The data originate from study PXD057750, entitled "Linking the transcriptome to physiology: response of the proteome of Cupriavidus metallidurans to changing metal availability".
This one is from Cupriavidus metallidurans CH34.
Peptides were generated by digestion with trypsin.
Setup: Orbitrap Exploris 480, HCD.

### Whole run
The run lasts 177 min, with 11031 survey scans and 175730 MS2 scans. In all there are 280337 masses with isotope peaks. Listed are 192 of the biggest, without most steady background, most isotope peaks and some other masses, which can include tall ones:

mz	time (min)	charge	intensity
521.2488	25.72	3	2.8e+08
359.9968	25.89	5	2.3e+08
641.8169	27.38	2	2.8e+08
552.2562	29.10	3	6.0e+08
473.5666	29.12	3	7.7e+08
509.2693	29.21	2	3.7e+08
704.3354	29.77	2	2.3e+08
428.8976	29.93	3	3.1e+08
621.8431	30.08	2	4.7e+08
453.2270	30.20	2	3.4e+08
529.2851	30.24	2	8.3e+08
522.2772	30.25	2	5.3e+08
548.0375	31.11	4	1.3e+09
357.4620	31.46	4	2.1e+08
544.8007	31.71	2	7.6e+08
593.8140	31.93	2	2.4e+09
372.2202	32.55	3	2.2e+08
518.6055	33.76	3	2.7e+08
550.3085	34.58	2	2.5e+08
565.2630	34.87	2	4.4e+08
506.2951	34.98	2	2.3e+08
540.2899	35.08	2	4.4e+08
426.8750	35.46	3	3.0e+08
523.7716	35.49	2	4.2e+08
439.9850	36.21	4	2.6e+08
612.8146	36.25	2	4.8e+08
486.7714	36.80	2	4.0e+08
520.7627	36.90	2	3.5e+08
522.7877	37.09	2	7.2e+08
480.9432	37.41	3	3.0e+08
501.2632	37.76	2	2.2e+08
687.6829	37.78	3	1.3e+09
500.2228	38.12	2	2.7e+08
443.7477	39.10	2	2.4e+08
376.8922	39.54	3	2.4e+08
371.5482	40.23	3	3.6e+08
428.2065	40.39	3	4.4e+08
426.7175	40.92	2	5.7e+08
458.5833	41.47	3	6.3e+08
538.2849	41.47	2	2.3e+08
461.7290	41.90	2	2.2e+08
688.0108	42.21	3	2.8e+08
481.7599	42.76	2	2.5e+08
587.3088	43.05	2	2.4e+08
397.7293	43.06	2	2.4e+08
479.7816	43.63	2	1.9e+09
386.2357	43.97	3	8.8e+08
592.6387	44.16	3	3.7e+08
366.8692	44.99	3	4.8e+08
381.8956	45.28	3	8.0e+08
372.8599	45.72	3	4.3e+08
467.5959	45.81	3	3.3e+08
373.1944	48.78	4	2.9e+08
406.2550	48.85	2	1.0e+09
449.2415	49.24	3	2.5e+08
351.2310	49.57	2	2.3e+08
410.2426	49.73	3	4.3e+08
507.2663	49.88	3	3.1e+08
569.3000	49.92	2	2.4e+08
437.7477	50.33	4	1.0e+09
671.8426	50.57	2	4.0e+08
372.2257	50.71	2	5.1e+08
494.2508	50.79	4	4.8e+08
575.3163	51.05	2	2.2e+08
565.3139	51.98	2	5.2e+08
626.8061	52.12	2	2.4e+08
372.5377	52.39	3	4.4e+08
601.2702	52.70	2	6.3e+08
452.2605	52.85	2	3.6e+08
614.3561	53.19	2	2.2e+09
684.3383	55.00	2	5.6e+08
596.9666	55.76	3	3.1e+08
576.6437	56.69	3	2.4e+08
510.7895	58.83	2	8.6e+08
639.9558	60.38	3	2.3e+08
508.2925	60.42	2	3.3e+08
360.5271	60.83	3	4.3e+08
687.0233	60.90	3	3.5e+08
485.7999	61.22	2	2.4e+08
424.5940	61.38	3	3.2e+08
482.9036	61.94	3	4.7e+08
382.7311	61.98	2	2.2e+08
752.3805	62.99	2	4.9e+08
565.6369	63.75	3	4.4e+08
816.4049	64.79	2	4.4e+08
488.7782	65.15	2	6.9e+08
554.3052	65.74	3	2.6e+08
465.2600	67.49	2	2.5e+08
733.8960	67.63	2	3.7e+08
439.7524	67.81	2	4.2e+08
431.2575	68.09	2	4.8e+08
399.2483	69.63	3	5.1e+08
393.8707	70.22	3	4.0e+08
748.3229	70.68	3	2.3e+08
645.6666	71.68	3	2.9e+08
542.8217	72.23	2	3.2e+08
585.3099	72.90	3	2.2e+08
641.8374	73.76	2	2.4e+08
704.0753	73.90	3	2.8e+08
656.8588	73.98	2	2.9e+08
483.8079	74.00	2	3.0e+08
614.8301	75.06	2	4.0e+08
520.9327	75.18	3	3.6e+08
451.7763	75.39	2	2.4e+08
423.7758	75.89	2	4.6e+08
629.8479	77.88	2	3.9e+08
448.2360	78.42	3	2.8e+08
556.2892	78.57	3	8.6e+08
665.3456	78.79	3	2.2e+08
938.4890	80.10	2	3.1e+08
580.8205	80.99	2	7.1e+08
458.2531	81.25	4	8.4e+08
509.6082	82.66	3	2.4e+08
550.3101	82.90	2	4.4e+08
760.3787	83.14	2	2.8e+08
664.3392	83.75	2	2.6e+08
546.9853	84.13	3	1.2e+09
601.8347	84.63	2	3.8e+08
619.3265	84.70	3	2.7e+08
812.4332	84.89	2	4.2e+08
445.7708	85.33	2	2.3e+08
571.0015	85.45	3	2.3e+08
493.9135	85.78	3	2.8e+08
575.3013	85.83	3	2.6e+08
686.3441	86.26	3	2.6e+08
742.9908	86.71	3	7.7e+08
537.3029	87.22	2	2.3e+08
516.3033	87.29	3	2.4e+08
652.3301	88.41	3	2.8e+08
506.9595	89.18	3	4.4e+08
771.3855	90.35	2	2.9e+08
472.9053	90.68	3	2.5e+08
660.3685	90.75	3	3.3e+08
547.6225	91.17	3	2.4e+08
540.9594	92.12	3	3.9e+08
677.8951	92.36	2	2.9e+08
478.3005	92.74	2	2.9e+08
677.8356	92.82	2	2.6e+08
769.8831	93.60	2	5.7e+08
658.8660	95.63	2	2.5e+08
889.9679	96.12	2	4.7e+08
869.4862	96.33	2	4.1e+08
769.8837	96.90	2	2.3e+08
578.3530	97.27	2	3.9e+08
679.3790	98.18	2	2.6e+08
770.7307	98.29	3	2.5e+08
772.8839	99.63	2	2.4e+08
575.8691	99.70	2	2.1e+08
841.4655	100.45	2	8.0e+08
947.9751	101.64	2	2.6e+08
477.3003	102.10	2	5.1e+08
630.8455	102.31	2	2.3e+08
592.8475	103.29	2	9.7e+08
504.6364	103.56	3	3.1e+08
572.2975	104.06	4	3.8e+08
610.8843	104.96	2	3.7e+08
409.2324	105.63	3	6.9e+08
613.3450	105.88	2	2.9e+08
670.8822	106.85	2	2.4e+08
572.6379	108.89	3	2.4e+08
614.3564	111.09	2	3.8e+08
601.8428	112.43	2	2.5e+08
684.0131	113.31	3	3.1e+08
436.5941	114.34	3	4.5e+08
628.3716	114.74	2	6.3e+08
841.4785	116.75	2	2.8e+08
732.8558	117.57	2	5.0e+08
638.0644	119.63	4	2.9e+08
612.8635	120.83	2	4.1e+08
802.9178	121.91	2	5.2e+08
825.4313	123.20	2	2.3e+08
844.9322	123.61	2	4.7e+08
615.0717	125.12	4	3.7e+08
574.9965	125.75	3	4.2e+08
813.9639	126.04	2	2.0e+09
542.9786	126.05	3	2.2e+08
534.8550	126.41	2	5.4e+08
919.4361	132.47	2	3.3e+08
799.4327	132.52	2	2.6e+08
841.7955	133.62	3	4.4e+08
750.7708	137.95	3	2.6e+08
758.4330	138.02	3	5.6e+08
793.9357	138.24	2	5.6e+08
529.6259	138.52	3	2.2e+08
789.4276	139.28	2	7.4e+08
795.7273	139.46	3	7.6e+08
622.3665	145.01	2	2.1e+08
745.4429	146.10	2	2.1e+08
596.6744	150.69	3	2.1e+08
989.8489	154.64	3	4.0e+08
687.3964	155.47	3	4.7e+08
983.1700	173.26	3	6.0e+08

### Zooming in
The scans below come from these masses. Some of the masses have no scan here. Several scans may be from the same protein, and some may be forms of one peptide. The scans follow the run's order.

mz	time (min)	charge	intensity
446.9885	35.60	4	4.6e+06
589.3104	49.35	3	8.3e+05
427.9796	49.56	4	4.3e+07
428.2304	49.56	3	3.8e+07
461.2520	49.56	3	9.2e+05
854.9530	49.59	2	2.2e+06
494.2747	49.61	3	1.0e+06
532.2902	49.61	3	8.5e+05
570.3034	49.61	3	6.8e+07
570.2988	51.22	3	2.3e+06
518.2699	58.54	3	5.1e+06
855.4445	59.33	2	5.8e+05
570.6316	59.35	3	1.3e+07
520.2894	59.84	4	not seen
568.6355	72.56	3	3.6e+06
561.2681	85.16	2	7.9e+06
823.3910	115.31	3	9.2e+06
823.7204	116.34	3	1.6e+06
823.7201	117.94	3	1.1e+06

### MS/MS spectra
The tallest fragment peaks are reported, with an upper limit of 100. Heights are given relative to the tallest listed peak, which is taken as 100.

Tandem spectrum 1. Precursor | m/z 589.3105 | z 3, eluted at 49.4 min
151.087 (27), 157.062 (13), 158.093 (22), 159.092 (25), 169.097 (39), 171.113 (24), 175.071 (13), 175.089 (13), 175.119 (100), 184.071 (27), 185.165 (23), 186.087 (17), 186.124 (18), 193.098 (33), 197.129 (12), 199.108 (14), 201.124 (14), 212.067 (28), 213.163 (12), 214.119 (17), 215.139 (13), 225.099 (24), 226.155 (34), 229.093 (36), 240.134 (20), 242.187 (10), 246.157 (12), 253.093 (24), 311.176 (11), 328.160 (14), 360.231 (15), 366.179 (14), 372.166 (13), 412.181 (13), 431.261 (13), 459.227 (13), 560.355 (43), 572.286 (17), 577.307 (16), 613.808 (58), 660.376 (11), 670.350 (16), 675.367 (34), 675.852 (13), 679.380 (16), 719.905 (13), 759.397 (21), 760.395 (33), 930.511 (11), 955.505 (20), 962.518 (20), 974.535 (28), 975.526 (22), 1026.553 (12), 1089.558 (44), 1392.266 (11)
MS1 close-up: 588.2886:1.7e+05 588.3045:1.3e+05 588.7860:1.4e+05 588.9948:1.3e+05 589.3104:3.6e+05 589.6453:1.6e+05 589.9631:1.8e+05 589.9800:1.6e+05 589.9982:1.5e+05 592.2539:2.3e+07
Ion assignments: 175.119 = y1, 613.808 = y10++, 1089.558 = y9, 560.355 = y4, 229.093 = b2, 675.367 = y5, 212.067 = b2-NH3, 974.535 = y8, 158.093 = y1-NH3, 670.350 = y11++, 360.231 = y2, 328.160 = b3, 366.179 = int. IHD
Candidate: NNVVIHDGELDSLK[Carbamidomethyl]R
Certainty: 90%
From: Translation initiation factor IF-2 (infB, Q1LLR6)

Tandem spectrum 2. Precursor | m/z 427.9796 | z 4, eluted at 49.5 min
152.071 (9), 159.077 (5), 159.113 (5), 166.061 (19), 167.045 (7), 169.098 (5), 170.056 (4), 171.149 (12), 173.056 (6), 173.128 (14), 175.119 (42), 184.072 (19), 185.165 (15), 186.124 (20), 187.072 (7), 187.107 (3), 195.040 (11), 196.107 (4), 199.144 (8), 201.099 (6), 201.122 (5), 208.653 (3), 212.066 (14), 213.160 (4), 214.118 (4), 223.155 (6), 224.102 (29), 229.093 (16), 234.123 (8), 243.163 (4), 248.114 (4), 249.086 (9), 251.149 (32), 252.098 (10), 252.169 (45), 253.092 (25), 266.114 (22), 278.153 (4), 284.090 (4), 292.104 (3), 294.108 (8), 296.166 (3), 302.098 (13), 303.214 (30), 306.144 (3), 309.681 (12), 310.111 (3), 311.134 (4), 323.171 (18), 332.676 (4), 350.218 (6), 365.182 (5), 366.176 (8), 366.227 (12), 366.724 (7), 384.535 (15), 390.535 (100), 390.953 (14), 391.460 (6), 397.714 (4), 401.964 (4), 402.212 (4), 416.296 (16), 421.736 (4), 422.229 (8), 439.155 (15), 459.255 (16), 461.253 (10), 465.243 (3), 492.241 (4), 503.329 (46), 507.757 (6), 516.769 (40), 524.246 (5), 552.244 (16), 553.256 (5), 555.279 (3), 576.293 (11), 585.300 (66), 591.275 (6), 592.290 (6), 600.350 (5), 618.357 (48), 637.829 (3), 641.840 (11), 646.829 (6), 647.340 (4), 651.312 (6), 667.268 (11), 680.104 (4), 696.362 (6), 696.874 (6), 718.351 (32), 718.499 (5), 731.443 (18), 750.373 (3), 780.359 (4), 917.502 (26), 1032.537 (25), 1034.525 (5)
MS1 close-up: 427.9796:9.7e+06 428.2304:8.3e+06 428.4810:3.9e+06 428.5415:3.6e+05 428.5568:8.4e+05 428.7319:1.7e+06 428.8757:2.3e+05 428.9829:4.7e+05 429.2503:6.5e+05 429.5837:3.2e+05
Compared with scan 1, this peptide measures about 57.02 Da lighter. Shared peaks include that scan's b2 and y1. Moved by the same mass: that scan's y2 to 303.214, y4 to 503.329, y5 to 618.357, y8 to 917.502, y9 to 1032.537.
Ion assignments: 390.535 = y10+++, 585.300 = y10++, 618.357 = y5, 503.329 = y4, 252.169 = y4++, 175.119 = y1, 516.769 = y9++, 251.149 = int. IH, 303.214 = y2, 917.502 = y8, 253.092 = int. HD, 1032.537 = y9, 186.124 = int. NV-CO, 731.443 = y6, 229.093 = b2, 416.296 = y3, 459.255 = y8++, 185.165 = int. VI-CO, 439.155 = int. HDGE, 173.128 = int. SL-CO, 212.066 = b2-NH3, 302.098 = int. DGE, 309.681 = y5++, 366.227 = y6++, 171.149 = int. VV-CO, 641.840 = y11++, 576.293 = y10-H2O++, 461.253 = y12+++, 199.144 = int. VV, 422.229 = y7-NH3++, 366.176 = int. IHD, 187.072 = int. GE, 223.155 = int. IH-CO, 173.056 = int. DG, 350.218 = int. VIH, 201.099 = a2, 600.350 = y5-H2O, 201.122 = int. SL, 159.077 = int. GE-CO, 311.134 = b3-NH3, 213.160 = int. VI, 214.118 = int. NV, 421.736 = y7-H2O++, 243.163 = y4-H2O++, 465.243 = int. VIHD, 208.653 = y3++
Candidate: NNVVIHDGELDSLKR
Certainty: 99%
From: Translation initiation factor IF-2 (infB, Q1LLR6)

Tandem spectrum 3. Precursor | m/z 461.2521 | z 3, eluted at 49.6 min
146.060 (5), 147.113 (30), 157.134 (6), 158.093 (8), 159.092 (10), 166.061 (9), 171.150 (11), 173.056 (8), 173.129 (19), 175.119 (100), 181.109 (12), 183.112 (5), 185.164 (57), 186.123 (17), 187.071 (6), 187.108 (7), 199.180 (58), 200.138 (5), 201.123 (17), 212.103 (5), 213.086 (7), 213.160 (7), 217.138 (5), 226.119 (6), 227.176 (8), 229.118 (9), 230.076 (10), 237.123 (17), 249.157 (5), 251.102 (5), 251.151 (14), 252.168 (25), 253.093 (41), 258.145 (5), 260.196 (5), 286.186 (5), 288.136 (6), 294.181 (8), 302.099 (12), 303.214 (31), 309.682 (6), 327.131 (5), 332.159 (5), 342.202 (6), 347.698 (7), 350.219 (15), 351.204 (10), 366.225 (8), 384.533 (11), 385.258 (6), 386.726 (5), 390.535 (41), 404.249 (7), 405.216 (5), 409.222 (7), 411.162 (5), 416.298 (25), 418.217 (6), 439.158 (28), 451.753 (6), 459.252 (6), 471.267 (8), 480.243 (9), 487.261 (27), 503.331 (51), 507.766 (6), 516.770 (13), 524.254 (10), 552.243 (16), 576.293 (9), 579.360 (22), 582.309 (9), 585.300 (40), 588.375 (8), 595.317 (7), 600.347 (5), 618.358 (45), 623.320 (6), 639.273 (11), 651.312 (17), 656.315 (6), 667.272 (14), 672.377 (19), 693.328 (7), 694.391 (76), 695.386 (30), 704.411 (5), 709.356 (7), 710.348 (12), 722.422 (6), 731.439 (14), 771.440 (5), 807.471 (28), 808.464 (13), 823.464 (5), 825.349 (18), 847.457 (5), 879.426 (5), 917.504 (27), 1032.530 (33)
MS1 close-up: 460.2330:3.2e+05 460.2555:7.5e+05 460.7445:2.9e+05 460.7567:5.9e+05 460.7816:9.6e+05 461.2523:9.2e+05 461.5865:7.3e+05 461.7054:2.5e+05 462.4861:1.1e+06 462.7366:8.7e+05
Relative to scan 2, the neutral mass is about 327.15 Da lighter. The two peak together, so the shorter may have broken off the longer in the ion source. Recurring here: scan 2's y6, y6++, y8, y8++, y9, y9++, y10++ and y10+++.
Ion assignments: 175.119 = y1, 185.164 = a2, 503.331 = y4, 618.358 = y5, 390.535 = y10+++, 585.300 = y10++, 1032.530 = y9, 303.214 = y2, 439.158 = int. HDGE, 917.504 = y8, 416.298 = y3, 252.168 = y4++, 651.312 = b6, 350.219 = b3, 731.439 = y6, 516.770 = y9++, 302.099 = int. DGE, 576.293 = y10-H2O++, 158.093 = y1-NH3, 366.225 = y6++, 213.160 = b2, 595.317 = b11-H2O++, 507.766 = y9-H2O++, 309.682 = y5++, 459.252 = y8++, 879.426 = b8, 286.186 = y2-NH3, 200.138 = y3-NH3++, 600.347 = y5-H2O
Candidate: VIHDGELDSLKR
Certainty: 99%
From: Translation initiation factor IF-2 (infB, Q1LLR6)

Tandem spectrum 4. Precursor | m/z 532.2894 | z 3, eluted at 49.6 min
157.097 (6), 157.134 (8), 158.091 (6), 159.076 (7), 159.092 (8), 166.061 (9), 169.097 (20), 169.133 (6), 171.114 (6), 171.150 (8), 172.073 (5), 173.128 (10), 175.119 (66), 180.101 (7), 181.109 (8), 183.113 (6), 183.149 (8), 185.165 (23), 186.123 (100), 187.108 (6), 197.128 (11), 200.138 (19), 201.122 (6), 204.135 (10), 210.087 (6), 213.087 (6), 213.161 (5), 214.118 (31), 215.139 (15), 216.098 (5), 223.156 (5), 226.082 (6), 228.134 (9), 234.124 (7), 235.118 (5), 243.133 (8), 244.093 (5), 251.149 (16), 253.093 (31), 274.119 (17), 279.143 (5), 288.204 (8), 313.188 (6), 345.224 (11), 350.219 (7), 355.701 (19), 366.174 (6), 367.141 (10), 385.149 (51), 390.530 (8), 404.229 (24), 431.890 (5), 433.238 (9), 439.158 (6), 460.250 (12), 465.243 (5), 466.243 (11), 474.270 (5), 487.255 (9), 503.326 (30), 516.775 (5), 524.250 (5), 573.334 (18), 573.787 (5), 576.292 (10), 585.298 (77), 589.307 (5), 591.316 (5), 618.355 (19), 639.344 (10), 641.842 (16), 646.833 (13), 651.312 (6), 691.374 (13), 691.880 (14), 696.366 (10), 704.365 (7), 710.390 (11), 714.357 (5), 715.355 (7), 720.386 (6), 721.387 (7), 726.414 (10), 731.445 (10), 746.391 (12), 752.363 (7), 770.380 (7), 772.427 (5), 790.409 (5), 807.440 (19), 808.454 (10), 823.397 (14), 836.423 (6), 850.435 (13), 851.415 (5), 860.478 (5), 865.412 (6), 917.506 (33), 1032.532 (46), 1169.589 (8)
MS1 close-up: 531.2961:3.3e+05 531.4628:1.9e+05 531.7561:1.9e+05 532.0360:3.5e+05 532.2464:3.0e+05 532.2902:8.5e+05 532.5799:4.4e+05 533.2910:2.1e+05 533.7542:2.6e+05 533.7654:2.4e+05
Against scan 2, the neutral mass is about 114.04 Da lighter. Recurring here: that scan's y4, y5, y6, y8, y9, y9++, y10++ and y11++.
Ion assignments: 186.123 = a2, 585.298 = y10++, 175.119 = y1, 1032.532 = y9, 917.506 = y8, 214.118 = b2, 503.326 = y4, 618.355 = y5, 200.138 = y3-NH3++, 641.842 = y11++, 691.880 = y12++ 13C, 646.833 = b12++, 691.374 = y12++, 576.292 = y10-H2O++, 731.445 = y6, 1169.589 = y10, 350.219 = int. VIH, 439.158 = int. HDGE, 313.188 = b3, 366.174 = int. IHD, 158.091 = y1-NH3, 465.243 = int. VIHD, 516.775 = y9++, 860.478 = y7
Candidate: NVVIHDGELDSLKR
Certainty: 99%
From: Translation initiation factor IF-2 (infB, Q1LLR6)

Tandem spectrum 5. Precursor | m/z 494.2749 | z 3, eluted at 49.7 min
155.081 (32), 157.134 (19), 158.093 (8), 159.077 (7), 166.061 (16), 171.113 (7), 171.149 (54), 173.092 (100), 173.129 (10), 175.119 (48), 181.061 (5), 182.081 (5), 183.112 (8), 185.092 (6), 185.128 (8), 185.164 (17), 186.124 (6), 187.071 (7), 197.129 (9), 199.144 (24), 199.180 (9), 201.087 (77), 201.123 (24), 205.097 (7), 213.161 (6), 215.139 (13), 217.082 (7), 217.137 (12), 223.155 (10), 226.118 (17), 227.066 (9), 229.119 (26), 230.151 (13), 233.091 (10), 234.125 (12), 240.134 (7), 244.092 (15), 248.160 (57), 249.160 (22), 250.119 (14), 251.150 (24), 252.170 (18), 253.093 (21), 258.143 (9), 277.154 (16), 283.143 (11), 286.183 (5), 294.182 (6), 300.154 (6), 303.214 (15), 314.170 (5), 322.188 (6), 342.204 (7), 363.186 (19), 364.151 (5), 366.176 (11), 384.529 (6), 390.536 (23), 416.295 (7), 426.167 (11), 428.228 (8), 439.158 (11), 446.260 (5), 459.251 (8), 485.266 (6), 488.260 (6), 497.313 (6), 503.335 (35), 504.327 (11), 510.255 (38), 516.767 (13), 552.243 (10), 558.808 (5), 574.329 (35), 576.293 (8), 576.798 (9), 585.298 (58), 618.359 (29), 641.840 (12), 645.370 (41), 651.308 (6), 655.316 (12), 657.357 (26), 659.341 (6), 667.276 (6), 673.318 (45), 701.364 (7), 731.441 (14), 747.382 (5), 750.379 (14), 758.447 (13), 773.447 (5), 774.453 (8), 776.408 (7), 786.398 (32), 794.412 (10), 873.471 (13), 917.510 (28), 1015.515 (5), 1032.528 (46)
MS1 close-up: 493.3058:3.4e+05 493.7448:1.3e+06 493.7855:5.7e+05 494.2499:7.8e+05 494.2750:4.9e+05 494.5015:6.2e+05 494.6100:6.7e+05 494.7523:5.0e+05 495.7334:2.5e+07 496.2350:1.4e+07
Relative to scan 3, this peptide measures about 99.07 Da heavier. Recurring here: scan 3's y5, y6, y8, y8++, y9, y9++, y10++ and y10+++. Moved by the same mass: that scan's b6 to 750.379 (b7 here).
Ion assignments: 585.298 = y10++, 171.149 = a2, 175.119 = y1, 1032.528 = y9, 503.335 = y4, 618.359 = y5, 917.510 = y8, 199.144 = b2, 390.536 = y10+++, 252.170 = y4++, 303.214 = y2, 750.379 = b7, 731.441 = y6, 516.767 = y9++, 641.840 = y11++, 366.176 = int. IHD, 439.158 = int. HDGE, 576.798 = y10-H2O++ 13C, 459.251 = y8++, 428.228 = y11+++, 576.293 = y10-H2O++, 158.093 = y1-NH3, 416.295 = y3, 300.154 = int. GEL, 286.183 = y2-NH3, 1015.515 = y9-NH3
Candidate: VVIHDGELDSLKR
Certainty: 99%
From: Translation initiation factor IF-2 (infB, Q1LLR6)

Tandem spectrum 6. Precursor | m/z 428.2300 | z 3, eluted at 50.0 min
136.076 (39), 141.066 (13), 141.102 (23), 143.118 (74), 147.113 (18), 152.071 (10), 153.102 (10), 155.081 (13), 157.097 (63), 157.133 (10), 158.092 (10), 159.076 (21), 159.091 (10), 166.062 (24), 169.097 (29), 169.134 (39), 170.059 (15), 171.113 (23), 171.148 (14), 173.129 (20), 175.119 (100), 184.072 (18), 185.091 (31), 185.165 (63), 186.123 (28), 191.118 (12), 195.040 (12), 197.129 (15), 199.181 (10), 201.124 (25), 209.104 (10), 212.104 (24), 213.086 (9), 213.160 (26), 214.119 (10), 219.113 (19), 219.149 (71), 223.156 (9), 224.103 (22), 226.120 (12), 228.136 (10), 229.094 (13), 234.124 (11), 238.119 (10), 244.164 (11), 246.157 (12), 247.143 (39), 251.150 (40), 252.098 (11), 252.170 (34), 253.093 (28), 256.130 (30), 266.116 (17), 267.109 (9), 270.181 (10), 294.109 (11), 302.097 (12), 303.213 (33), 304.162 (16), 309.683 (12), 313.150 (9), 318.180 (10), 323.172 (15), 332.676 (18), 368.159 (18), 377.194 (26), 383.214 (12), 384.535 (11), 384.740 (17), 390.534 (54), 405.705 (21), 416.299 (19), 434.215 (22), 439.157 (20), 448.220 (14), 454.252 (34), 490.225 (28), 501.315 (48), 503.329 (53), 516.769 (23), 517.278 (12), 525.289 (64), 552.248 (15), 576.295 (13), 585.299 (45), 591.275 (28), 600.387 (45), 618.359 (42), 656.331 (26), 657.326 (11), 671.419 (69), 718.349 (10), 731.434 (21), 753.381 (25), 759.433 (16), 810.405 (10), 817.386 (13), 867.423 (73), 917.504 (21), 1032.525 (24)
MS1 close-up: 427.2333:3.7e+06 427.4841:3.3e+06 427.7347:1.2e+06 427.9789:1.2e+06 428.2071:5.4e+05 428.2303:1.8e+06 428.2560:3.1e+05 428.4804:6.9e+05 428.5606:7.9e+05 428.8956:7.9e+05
Relative to scan 3, this peptide measures about 99.07 Da lighter. Shared peaks include that scan's y5, y5++, y6, y8, y9, y9++, y10++ and y10+++. Moved by the same mass: that scan's b3 to 251.150 (b2 here), b6 to 552.248 (b5 here).
Ion assignments: 175.119 = y1, 390.534 = y10+++, 503.329 = y4, 585.299 = y10++, 618.359 = y5, 251.150 = b2, 252.170 = y4++, 303.213 = y2, 1032.525 = y9, 212.104 = b4++, 516.769 = y9++, 731.434 = y6, 917.504 = y8, 439.157 = int. HDGE, 416.299 = y3, 552.248 = b5, 576.295 = y10-H2O++, 309.683 = y5++, 302.097 = int. DGE, 158.092 = y1-NH3, 223.156 = a2
Candidate: IHDGELDSLKR
Certainty: 99%
From: Translation initiation factor IF-2 (infB, Q1LLR6)

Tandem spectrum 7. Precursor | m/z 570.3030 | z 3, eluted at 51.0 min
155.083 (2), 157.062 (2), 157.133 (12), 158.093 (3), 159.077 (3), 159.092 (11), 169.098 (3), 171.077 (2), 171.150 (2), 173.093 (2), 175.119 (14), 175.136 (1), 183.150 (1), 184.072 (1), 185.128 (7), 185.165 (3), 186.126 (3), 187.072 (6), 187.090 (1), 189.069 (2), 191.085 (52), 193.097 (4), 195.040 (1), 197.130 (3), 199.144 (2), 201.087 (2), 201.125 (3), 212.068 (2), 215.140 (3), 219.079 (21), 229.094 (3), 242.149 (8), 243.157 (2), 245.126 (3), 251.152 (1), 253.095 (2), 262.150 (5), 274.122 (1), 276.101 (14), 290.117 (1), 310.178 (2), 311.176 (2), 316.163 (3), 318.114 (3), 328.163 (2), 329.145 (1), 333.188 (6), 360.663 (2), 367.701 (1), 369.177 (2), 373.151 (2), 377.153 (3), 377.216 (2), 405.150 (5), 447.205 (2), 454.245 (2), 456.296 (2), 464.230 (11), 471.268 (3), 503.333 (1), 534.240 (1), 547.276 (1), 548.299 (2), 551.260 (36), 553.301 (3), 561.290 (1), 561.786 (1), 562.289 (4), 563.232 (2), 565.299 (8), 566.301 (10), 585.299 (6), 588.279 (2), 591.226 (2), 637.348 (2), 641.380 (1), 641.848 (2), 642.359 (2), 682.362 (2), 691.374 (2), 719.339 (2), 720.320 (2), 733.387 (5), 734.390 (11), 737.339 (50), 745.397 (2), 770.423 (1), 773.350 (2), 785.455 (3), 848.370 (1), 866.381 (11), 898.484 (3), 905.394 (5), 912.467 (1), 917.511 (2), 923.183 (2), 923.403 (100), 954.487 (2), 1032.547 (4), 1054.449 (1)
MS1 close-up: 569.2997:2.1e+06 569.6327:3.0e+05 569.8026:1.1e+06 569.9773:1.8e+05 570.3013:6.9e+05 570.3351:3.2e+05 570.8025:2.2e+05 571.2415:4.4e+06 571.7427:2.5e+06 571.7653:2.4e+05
Same neutral mass as scan 2, at another charge, but 2 min later. The peaks in common include that scan's b2, y1, y4, y8, y9, y10++ and y11++.
Ion assignments: 175.119 = y1, 585.299 = y10++, 1032.547 = y9, 229.094 = b2, 158.093 = y1-NH3, 641.848 = y11++, 691.374 = y12++, 328.163 = b3, 212.068 = b2-NH3, 682.362 = y12-H2O++, 917.511 = y8, 503.333 = y4
Candidate: NNVVIHDGELDSLKR
Certainty: 90%
From: Translation initiation factor IF-2 (infB, Q1LLR6)

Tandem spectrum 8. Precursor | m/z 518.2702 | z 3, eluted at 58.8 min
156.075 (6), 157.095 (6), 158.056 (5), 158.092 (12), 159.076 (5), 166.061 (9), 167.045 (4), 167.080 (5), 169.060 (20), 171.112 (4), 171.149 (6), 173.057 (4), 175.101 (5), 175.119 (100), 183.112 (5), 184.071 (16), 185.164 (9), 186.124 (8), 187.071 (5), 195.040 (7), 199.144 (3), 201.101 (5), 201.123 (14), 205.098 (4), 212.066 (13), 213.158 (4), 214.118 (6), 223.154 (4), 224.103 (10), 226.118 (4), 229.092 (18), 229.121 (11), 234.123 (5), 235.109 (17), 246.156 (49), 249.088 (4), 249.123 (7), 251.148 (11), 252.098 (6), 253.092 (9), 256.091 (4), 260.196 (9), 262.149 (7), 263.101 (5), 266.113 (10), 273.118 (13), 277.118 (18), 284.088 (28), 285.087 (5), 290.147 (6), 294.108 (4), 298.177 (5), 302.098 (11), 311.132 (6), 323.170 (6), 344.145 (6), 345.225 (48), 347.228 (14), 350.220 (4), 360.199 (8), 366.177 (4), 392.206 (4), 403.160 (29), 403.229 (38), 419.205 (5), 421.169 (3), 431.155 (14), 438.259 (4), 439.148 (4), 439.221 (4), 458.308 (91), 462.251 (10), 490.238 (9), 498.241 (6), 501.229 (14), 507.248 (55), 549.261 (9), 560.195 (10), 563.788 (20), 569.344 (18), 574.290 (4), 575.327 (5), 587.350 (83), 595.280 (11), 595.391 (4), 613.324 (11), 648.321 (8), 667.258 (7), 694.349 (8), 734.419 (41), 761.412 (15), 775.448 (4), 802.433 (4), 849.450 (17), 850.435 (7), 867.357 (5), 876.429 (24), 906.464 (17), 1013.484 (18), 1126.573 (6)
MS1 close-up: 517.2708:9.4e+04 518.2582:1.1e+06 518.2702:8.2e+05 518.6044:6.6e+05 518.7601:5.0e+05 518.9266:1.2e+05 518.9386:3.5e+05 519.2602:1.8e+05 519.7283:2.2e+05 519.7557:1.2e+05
Relative to scan 7, the neutral mass is about 156.10 Da lighter. Recurring here: scan 7's b2. Shifted by that mass, divided by the ion's charge: scan 7's y4 to 347.228 (y3 here), y9 to 876.429 (y8 here), y10++ to 507.248 (y9++ here), y11++ to 563.788 (y10++ here), y12++ to 613.324 (y11++ here).
Ion assignments: 507.248 = y9++, 876.429 = y8, 563.788 = y10++, 1013.484 = y9, 229.092 = b2, 347.228 = y3, 212.066 = b2-NH3, 595.280 = b11-NH3++, 613.324 = y11++, 462.251 = y4, 260.196 = y2, 1126.573 = y10, 498.241 = y9-H2O++, 311.132 = b3-NH3, 201.101 = a2
Candidate: NNVVIHDGELDSLK
Certainty: 99%
From: Translation initiation factor IF-2 (infB, Q1LLR6)
Apparently also in the isolation window: EGDFELVAR (2+, m/z 518.26): 175.119 = y1, 187.071 = b2, 246.156 = y2, 302.098 = b3, 345.225 = y3, 458.308 = y4, 587.350 = y5, 734.419 = y6, 849.450 = y7, 906.464 = y8

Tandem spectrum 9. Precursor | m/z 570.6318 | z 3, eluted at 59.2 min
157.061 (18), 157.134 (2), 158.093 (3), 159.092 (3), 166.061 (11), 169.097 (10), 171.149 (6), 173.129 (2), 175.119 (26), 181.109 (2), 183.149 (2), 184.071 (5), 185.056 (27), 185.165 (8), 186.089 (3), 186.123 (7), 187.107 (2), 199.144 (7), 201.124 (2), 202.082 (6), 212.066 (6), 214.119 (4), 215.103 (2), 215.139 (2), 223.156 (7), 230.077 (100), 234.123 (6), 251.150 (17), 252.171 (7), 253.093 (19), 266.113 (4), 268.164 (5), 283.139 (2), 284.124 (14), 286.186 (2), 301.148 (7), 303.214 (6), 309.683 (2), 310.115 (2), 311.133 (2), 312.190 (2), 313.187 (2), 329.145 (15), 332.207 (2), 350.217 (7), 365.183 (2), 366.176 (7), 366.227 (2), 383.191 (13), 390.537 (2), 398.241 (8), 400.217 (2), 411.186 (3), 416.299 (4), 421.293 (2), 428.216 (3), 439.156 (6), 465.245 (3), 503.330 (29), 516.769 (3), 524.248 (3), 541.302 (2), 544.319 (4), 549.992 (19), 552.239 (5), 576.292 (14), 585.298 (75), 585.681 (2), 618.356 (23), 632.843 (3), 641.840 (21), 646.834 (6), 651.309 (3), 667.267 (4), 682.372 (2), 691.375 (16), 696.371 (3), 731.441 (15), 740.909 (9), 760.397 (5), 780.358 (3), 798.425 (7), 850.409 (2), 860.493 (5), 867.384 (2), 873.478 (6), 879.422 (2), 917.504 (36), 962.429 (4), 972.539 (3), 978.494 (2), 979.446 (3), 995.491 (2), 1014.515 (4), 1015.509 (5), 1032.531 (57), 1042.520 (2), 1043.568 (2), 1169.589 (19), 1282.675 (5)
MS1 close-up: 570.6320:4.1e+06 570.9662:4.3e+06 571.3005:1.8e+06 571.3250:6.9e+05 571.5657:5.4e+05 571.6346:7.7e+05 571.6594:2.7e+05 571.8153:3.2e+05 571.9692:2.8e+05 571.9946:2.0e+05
Compared with scan 2, this peptide measures about 0.98 Da heavier. Shared peaks include scan 2's y5++, y6, y6++, y8, y9, y9++, y10++ and y11++. Moved by the same mass: scan 2's b2 to 230.077.
Ion assignments: 230.077 = b2, 585.298 = y10++, 1032.531 = y9, 917.504 = y8, 503.330 = y4, 175.119 = y1, 618.356 = y5, 641.840 = y11++, 1169.589 = y10, 253.093 = int. HD, 251.150 = int. IH, 691.375 = y12++, 731.441 = y6, 329.145 = b3, 576.292 = y10-H2O++, 740.909 = y13++, 350.217 = int. VIH, 199.144 = int. VV, 798.425 = y14++, 301.148 = a3, 366.176 = int. IHD, 223.156 = int. IH-CO, 252.171 = y4++, 171.149 = int. VV-CO, 439.156 = int. HDGE, 202.082 = a2, 212.066 = b2-H2O, 303.214 = y2, 1015.509 = y9-NH3, 1282.675 = y11, 416.299 = y3, 1014.515 = y9-H2O, 962.429 = b9-NH3, 516.769 = y9++, 979.446 = b9, 428.216 = b4, 465.245 = int. VIHD, 411.186 = b4-NH3, 158.093 = y1-NH3, 366.227 = y6++, 201.124 = int. SL, 682.372 = y12-H2O++, 173.129 = int. SL-CO, 541.302 = b5, 309.683 = y5++, 311.133 = b3-H2O, 850.409 = b8, 286.186 = y2-NH3, 310.115 = int. HDG, 400.217 = a4, 215.103 = int. N[Deamidated]V, 187.107 = int. N[Deamidated]V-CO
Candidate: NN[Deamidated]VVIHDGELDSLKR
Certainty: 98%
From: Translation initiation factor IF-2 (infB, Q1LLR6)

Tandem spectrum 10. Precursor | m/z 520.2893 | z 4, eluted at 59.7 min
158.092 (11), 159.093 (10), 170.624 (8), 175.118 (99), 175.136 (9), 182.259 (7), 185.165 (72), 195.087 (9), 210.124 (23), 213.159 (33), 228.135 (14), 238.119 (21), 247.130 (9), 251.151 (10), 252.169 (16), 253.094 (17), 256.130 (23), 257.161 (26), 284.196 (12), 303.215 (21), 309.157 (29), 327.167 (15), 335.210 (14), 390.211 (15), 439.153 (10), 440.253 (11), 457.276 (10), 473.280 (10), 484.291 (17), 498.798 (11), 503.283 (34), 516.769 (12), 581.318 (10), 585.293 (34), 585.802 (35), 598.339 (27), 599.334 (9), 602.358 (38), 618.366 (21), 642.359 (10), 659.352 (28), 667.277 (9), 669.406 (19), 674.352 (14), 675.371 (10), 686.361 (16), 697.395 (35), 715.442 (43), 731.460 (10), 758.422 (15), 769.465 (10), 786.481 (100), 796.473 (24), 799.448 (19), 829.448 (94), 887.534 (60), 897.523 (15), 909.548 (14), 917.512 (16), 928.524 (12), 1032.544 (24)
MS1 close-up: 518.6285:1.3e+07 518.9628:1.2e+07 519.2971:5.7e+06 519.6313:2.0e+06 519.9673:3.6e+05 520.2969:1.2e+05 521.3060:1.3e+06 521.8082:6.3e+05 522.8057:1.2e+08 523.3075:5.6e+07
Against scan 9, the neutral mass is about 368.25 Da heavier. The peaks in common include scan 9's y1, y2, y4++, y5, y8, y9, y9++ and y10++. Shifted by that mass: scan 9's b2 to 598.339 (b5 here), b3 to 697.395 (b6 here), b4 to 796.473 (b7 here), b5 to 909.548 (b8 here).
Ion assignments: 175.118 = y1, 185.165 = a2, 697.395 = b6, 585.293 = y10++, 213.159 = b2, 598.339 = b5, 796.473 = b7, 1032.544 = y9, 618.366 = y5, 303.215 = y2, 669.406 = a6, 484.291 = b4, 917.512 = y8, 252.169 = y4++, 909.548 = b8, 674.352 = b12++, 516.769 = y9++, 158.092 = y1-NH3, 581.318 = b10++
Candidate: VLRN[Deamidated]NVVIHDGELDSLKR
Certainty: 75%
Close rivals: VLRNN[Deamidated]VVIHDGELDSLKR (25%)
From: Translation initiation factor IF-2 (infB, Q1LLR6)

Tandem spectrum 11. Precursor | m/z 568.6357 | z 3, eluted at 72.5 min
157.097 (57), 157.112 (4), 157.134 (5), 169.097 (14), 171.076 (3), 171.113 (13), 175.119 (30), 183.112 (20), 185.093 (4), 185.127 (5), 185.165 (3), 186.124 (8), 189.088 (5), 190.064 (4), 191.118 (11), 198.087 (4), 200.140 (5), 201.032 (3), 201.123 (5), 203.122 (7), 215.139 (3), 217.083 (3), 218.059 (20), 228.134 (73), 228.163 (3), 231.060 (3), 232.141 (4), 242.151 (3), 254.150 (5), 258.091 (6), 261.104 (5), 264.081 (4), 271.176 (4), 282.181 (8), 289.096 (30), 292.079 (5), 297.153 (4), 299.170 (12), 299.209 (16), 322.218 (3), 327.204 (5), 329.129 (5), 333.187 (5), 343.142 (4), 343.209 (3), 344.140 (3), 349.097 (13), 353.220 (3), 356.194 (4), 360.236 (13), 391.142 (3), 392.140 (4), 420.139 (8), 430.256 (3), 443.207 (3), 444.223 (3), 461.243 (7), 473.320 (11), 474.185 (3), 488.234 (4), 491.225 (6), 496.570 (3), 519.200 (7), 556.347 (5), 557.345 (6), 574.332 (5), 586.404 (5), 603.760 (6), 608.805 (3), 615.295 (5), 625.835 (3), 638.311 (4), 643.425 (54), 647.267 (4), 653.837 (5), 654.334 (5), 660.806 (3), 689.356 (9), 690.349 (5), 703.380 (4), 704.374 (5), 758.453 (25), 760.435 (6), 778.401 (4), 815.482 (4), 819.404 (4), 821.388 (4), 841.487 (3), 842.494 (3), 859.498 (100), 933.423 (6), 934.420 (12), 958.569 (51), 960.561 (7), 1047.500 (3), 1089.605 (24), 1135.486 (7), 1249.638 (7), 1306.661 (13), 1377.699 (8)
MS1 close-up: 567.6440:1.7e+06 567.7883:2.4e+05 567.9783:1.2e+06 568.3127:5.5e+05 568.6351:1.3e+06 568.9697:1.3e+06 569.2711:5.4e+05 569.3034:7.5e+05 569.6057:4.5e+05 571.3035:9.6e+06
Ion assignments: 859.498 = y7, 228.134 = b3, 157.097 = b2, 643.425 = y5, 958.569 = y8, 289.096 = int. AGC[Carbamidomethyl], 175.119 = y1, 758.453 = y6, 1089.605 = y9, 218.059 = int. GC[Carbamidomethyl], 183.112 = int. VT-H2O, 299.209 = a4, 1306.661 = y11, 360.236 = y2, 171.113 = int. AV, 299.170 = int. GAVA, 473.320 = y3, 689.356 = y12++, 420.139 = int. AGC[Carbamidomethyl]M, 1377.699 = y12, 1249.638 = y10, 586.404 = y4, 201.123 = int. VT, 654.334 = y11++ 13C, 653.837 = y11++, 615.295 = b7, 200.140 = a3, 292.079 = int. C[Carbamidomethyl]M, 189.088 = int. TD-CO, 327.204 = b4, 190.064 = int. GC[Carbamidomethyl]-CO, 264.081 = int. C[Carbamidomethyl]M-CO, 343.209 = y2-NH3, 242.151 = int. AVA, 841.487 = y7-H2O, 430.256 = y7++, 322.218 = y5++, 217.083 = int. TD
Candidate: VGAVAGC[Carbamidomethyl]MVTDGLIK[Carbamidomethyl]R
Certainty: 75%
From: Translation initiation factor IF-2 (infB, Q1LLR6), if the peptide is right

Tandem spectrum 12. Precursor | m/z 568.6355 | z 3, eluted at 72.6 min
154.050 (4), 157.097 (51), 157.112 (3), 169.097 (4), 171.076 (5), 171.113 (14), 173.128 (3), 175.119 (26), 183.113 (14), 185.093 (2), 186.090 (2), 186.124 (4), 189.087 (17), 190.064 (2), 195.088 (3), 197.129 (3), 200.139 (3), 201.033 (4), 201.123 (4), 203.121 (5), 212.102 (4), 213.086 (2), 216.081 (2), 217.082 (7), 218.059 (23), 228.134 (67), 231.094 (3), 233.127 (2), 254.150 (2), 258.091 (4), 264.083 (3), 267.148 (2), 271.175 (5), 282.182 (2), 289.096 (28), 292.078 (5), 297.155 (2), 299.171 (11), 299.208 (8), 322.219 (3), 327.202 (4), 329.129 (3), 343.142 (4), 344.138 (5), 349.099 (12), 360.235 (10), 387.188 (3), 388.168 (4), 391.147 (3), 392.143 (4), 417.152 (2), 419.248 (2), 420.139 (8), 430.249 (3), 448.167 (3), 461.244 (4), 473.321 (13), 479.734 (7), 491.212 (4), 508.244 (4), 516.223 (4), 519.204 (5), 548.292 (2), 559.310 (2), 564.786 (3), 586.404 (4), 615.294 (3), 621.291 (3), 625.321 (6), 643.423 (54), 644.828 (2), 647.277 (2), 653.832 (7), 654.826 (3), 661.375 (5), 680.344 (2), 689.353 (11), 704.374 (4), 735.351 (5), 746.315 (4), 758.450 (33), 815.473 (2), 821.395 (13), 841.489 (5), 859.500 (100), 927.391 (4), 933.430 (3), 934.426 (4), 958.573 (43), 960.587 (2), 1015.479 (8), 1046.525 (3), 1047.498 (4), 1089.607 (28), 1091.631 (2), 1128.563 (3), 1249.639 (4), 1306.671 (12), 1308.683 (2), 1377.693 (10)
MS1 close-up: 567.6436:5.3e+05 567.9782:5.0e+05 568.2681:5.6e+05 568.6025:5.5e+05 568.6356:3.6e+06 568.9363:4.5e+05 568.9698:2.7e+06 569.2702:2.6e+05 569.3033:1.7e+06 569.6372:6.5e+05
Ion assignments: 859.500 = y7, 228.134 = b3, 643.423 = y5, 157.097 = b2, 958.573 = y8, 758.450 = y6, 289.096 = int. AGC[Carbamidomethyl], 1089.607 = y9, 175.119 = y1, 218.059 = int. GC[Carbamidomethyl], 189.087 = int. TD-CO, 171.113 = int. AV, 183.113 = int. VT-H2O, 473.321 = y3, 1306.671 = y11, 349.099 = int. GC[Carbamidomethyl]M, 689.353 = y12++, 299.171 = int. GAVA, 1377.693 = y12, 360.235 = y2, 299.208 = a4, 420.139 = int. AGC[Carbamidomethyl]M, 653.832 = y11++, 217.082 = int. TD, 625.321 = y10++, 292.078 = int. C[Carbamidomethyl]M, 841.489 = y7-H2O, 586.404 = y4, 1249.639 = y10, 388.168 = int. VAGC[Carbamidomethyl], 201.123 = int. VT, 327.202 = b4, 200.139 = a3, 387.188 = int. TDGL, 615.294 = b7, 173.128 = int. VT-CO, 391.147 = int. C[Carbamidomethyl]MV, 448.167 = int. GC[Carbamidomethyl]MV, 430.249 = y7++, 264.083 = int. C[Carbamidomethyl]M-CO, 322.219 = y5++, 190.064 = int. GC[Carbamidomethyl]-CO, 680.344 = y12-H2O++, 644.828 = y11-H2O++
Candidate: VGAVAGC[Carbamidomethyl]MVTDGLIK[Carbamidomethyl]R
Certainty: 90%
From: Translation initiation factor IF-2 (infB, Q1LLR6)

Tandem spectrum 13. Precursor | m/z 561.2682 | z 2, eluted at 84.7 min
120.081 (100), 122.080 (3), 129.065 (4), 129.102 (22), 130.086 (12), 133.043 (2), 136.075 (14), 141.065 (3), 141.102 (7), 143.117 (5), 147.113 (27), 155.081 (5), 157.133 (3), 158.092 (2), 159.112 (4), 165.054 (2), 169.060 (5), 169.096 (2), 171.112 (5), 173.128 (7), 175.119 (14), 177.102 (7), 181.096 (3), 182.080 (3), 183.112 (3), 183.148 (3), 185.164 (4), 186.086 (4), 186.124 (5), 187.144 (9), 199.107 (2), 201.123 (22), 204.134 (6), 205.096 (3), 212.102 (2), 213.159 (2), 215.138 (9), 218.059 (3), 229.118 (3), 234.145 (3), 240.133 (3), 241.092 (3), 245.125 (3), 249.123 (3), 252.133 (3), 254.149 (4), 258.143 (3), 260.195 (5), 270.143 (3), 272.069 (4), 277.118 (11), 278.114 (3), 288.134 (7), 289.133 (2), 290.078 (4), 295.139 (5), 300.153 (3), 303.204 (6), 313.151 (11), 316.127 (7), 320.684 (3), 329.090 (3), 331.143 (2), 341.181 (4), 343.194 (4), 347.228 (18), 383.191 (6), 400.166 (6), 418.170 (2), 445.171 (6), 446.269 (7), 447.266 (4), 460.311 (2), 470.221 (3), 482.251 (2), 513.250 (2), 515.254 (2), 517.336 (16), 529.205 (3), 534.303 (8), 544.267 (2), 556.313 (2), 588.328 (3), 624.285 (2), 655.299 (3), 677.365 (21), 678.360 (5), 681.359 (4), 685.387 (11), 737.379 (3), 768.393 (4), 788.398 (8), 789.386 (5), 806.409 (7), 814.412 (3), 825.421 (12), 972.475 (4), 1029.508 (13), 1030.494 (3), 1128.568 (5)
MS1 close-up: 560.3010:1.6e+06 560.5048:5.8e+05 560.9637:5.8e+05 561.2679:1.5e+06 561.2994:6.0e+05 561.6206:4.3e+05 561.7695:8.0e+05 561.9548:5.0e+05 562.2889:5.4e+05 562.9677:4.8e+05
Ion assignments: 120.081 = imm. F, 147.113 = y1, 129.102 = y1-H2O, 677.365 = y6, 347.228 = y3, 517.336 = y5, 130.086 = y1-NH3, 788.398 = y7-H2O, 316.127 = b3, 806.409 = y7, 288.134 = a3, 445.171 = b4, 169.060 = b2, 260.195 = y2, 789.386 = y7-NH3, 240.133 = int. GLS-H2O, 258.143 = int. GLS, 141.065 = a2, 331.143 = int. C[Carbamidomethyl]GL, 460.311 = y4, 133.043 = imm. C(cam)
Candidate: [Gln->pyro-Glu]-QGFEC[Carbamidomethyl]GLSIK
Certainty: 99%
From: Translation initiation factor IF-2 (infB, Q1LLR6)

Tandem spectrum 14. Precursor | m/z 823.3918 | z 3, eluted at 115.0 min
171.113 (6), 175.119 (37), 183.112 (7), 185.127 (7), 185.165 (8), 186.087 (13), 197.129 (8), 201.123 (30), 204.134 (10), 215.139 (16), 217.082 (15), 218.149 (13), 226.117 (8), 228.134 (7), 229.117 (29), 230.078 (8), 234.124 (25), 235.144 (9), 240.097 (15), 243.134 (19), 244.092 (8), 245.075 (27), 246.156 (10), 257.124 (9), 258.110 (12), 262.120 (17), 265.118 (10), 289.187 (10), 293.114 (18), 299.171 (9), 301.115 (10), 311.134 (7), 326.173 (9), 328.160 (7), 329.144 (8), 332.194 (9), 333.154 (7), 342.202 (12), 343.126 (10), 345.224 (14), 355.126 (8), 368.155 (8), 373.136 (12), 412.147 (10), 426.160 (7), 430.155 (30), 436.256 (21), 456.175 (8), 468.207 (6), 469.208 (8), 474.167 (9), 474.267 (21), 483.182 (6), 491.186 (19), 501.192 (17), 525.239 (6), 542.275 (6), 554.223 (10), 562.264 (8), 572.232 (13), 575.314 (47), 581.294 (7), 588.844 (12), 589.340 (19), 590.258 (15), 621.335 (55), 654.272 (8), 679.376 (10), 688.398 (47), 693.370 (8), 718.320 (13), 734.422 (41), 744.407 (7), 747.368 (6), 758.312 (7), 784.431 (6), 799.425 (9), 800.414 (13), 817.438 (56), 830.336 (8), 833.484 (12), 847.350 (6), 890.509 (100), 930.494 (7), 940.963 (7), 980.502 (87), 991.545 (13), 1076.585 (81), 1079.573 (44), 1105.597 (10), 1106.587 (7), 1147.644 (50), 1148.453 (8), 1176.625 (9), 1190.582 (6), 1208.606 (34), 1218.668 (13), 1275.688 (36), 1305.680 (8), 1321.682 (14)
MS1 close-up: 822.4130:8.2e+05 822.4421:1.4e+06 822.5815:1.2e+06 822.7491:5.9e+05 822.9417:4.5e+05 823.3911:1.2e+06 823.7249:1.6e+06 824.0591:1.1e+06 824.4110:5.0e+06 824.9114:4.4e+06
Ion assignments: 980.502 = y8, 817.438 = y7, 575.314 = y5, 688.398 = y6, 1079.573 = y9, 175.119 = y1, 1208.606 = y10, 430.155 = int. QEGD, 234.124 = a2, 474.267 = y4, 491.186 = b4, 262.120 = b2, 590.258 = b5, 345.224 = y3, 1321.682 = y11, 718.320 = b6, 800.414 = y7-NH3, 342.202 = int. LEV, 301.115 = int. GDQ, 246.156 = y2, 474.167 = b4-NH3, 799.425 = y7-H2O, 329.144 = int. NDV, 830.336 = b7-NH3, 562.264 = a5, 847.350 = b7
Candidate: NFNDVQEGDQLEVYEITEVAR
Certainty: 99%
From: Translation initiation factor IF-2 (infB, Q1LLR6)

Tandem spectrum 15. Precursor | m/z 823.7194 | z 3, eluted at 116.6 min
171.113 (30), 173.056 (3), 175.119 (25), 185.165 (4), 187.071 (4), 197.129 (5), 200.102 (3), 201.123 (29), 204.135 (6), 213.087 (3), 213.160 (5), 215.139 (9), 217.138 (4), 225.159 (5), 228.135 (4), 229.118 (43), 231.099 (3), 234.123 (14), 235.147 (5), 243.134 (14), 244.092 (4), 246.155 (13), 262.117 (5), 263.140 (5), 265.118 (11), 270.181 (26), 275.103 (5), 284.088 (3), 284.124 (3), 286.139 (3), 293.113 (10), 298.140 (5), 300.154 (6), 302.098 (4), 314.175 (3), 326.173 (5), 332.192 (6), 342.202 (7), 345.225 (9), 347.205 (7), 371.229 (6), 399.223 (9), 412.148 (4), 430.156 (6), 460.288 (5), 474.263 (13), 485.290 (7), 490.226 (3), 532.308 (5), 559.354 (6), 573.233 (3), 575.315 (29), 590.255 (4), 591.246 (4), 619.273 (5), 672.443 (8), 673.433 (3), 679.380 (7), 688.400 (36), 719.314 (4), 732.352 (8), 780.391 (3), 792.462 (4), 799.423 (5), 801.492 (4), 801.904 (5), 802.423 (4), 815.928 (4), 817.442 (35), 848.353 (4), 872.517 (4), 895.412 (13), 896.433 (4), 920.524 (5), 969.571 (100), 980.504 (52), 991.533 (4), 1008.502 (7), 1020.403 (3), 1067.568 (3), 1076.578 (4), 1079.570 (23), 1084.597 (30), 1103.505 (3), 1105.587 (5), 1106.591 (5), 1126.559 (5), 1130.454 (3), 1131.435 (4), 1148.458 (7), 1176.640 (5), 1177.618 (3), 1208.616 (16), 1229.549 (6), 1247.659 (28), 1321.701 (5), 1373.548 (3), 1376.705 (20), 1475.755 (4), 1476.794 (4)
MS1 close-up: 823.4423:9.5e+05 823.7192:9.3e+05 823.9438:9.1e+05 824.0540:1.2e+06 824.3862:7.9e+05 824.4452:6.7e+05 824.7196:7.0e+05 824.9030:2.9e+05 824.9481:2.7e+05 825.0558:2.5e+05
Relative to scan 14, the neutral mass is about 0.98 Da heavier. Shared peaks include scan 14's y4, y5, y6, y7, y8, y9, y10 and y11. Shifted by that mass: that scan's b5 to 591.246, b7 to 848.353.
Ion assignments: 980.504 = y8, 688.400 = y6, 817.442 = y7, 575.315 = y5, 175.119 = y1, 1079.570 = y9, 1208.616 = y10, 234.123 = a2, 246.155 = y2, 474.263 = y4, 345.225 = y3, 342.202 = int. LEV, 1148.458 = b10, 300.154 = int. EVA, 430.156 = int. QEGD, 262.117 = b2, 799.423 = y7-H2O, 1321.701 = y11, 848.353 = b7, 1131.435 = b10-NH3, 591.246 = b5, 302.098 = int. EGD, 284.088 = int. EGD-H2O, 1373.548 = b12-NH3, 573.233 = b5-H2O, 1130.454 = b10-H2O, 1020.403 = b9
Candidate: NFN[Deamidated]DVQEGDQLEVYEITEVAR
Certainty: 55%
Close rivals: NFNDVQ[Deamidated]EGDQLEVYEITEVAR (35%)
From: Translation initiation factor IF-2 (infB, Q1LLR6)

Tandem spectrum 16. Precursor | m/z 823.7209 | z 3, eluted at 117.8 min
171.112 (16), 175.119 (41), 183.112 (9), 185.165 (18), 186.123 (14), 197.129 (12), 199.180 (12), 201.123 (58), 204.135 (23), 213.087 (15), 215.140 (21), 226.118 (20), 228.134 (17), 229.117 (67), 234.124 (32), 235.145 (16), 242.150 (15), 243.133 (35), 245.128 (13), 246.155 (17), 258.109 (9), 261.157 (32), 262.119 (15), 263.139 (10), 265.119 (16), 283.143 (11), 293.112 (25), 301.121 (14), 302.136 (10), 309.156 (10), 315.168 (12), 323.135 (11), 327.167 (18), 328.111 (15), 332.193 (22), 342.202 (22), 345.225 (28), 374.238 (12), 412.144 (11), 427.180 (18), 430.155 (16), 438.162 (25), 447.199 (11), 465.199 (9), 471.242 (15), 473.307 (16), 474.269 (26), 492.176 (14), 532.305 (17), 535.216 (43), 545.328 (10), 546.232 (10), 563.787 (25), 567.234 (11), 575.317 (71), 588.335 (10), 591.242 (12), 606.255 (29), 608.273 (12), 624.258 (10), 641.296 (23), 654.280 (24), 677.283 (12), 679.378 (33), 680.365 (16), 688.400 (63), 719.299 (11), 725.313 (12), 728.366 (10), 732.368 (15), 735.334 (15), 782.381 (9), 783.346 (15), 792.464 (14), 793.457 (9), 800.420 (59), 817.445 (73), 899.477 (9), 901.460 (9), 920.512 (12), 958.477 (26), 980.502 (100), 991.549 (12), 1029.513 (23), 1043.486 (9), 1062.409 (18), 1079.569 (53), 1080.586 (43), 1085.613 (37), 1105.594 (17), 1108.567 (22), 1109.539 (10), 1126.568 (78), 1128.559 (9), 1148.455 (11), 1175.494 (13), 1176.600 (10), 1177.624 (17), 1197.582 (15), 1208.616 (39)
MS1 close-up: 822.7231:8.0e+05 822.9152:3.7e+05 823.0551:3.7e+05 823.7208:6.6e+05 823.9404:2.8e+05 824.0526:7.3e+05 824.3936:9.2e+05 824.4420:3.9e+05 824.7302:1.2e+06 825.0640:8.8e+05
Against scan 14, this peptide measures about 0.99 Da heavier. Shared peaks include that scan's y3, y4, y5, y6, y7, y8, y9 and y10. Moved by the same mass: scan 14's b4 to 492.176, b5 to 591.242, b6 to 719.299.
Ion assignments: 980.502 = y8, 817.445 = y7, 575.317 = y5, 688.400 = y6, 800.420 = y7-NH3, 1079.569 = y9, 175.119 = y1, 1208.616 = y10, 234.124 = a2, 345.225 = y3, 474.269 = y4, 342.202 = int. LEV, 246.155 = y2, 430.155 = int. QEGD, 262.119 = b2, 492.176 = b4, 591.242 = b5, 1148.455 = b10, 719.299 = b6
Candidate: NFN[Deamidated]DVQEGDQLEVYEITEVAR
Certainty: 90%
Close rivals: N[Deamidated]FNDVQEGDQLEVYEITEVAR (5%)
From: Translation initiation factor IF-2 (infB, Q1LLR6)

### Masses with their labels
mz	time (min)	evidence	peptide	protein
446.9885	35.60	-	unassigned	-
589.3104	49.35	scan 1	NNVVIHDGELDSLK[Carbamidomethyl]R	infB
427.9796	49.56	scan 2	NNVVIHDGELDSLKR	infB
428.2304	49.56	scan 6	IHDGELDSLKR	infB
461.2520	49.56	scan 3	VIHDGELDSLKR	infB
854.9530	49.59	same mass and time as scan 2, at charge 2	NNVVIHDGELDSLKR	infB
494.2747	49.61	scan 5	VVIHDGELDSLKR	infB
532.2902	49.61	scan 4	NVVIHDGELDSLKR	infB
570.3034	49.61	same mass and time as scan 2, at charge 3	NNVVIHDGELDSLKR	infB
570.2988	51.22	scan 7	NNVVIHDGELDSLKR	infB
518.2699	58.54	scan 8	NNVVIHDGELDSLK	infB
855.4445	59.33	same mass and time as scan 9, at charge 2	NN[Deamidated]VVIHDGELDSLKR	infB
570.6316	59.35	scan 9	NN[Deamidated]VVIHDGELDSLKR	infB
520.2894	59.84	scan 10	VLRN[Deamidated]NVVIHDGELDSLKR (site uncertain)	infB
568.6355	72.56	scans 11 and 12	VGAVAGC[Carbamidomethyl]MVTDGLIK[Carbamidomethyl]R	infB
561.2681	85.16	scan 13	[Gln->pyro-Glu]-QGFEC[Carbamidomethyl]GLSIK	infB
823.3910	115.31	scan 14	NFNDVQEGDQLEVYEITEVAR	infB
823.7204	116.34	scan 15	NFN[Deamidated]DVQEGDQLEVYEITEVAR (site uncertain)	infB
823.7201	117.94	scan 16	NFN[Deamidated]DVQEGDQLEVYEITEVAR (site uncertain)	infB

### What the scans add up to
- Scans 1, 2, 3, 4, 5, 6, 7, 8, 9, 10, 12, 13, 14, 15 and 16: 10 peptides of Translation initiation factor IF-2 (infB, Q1LLR6). These scans cover residues 899-914, 920-937 and 947-977 of its 979 residues. Scan 11 may belong here too.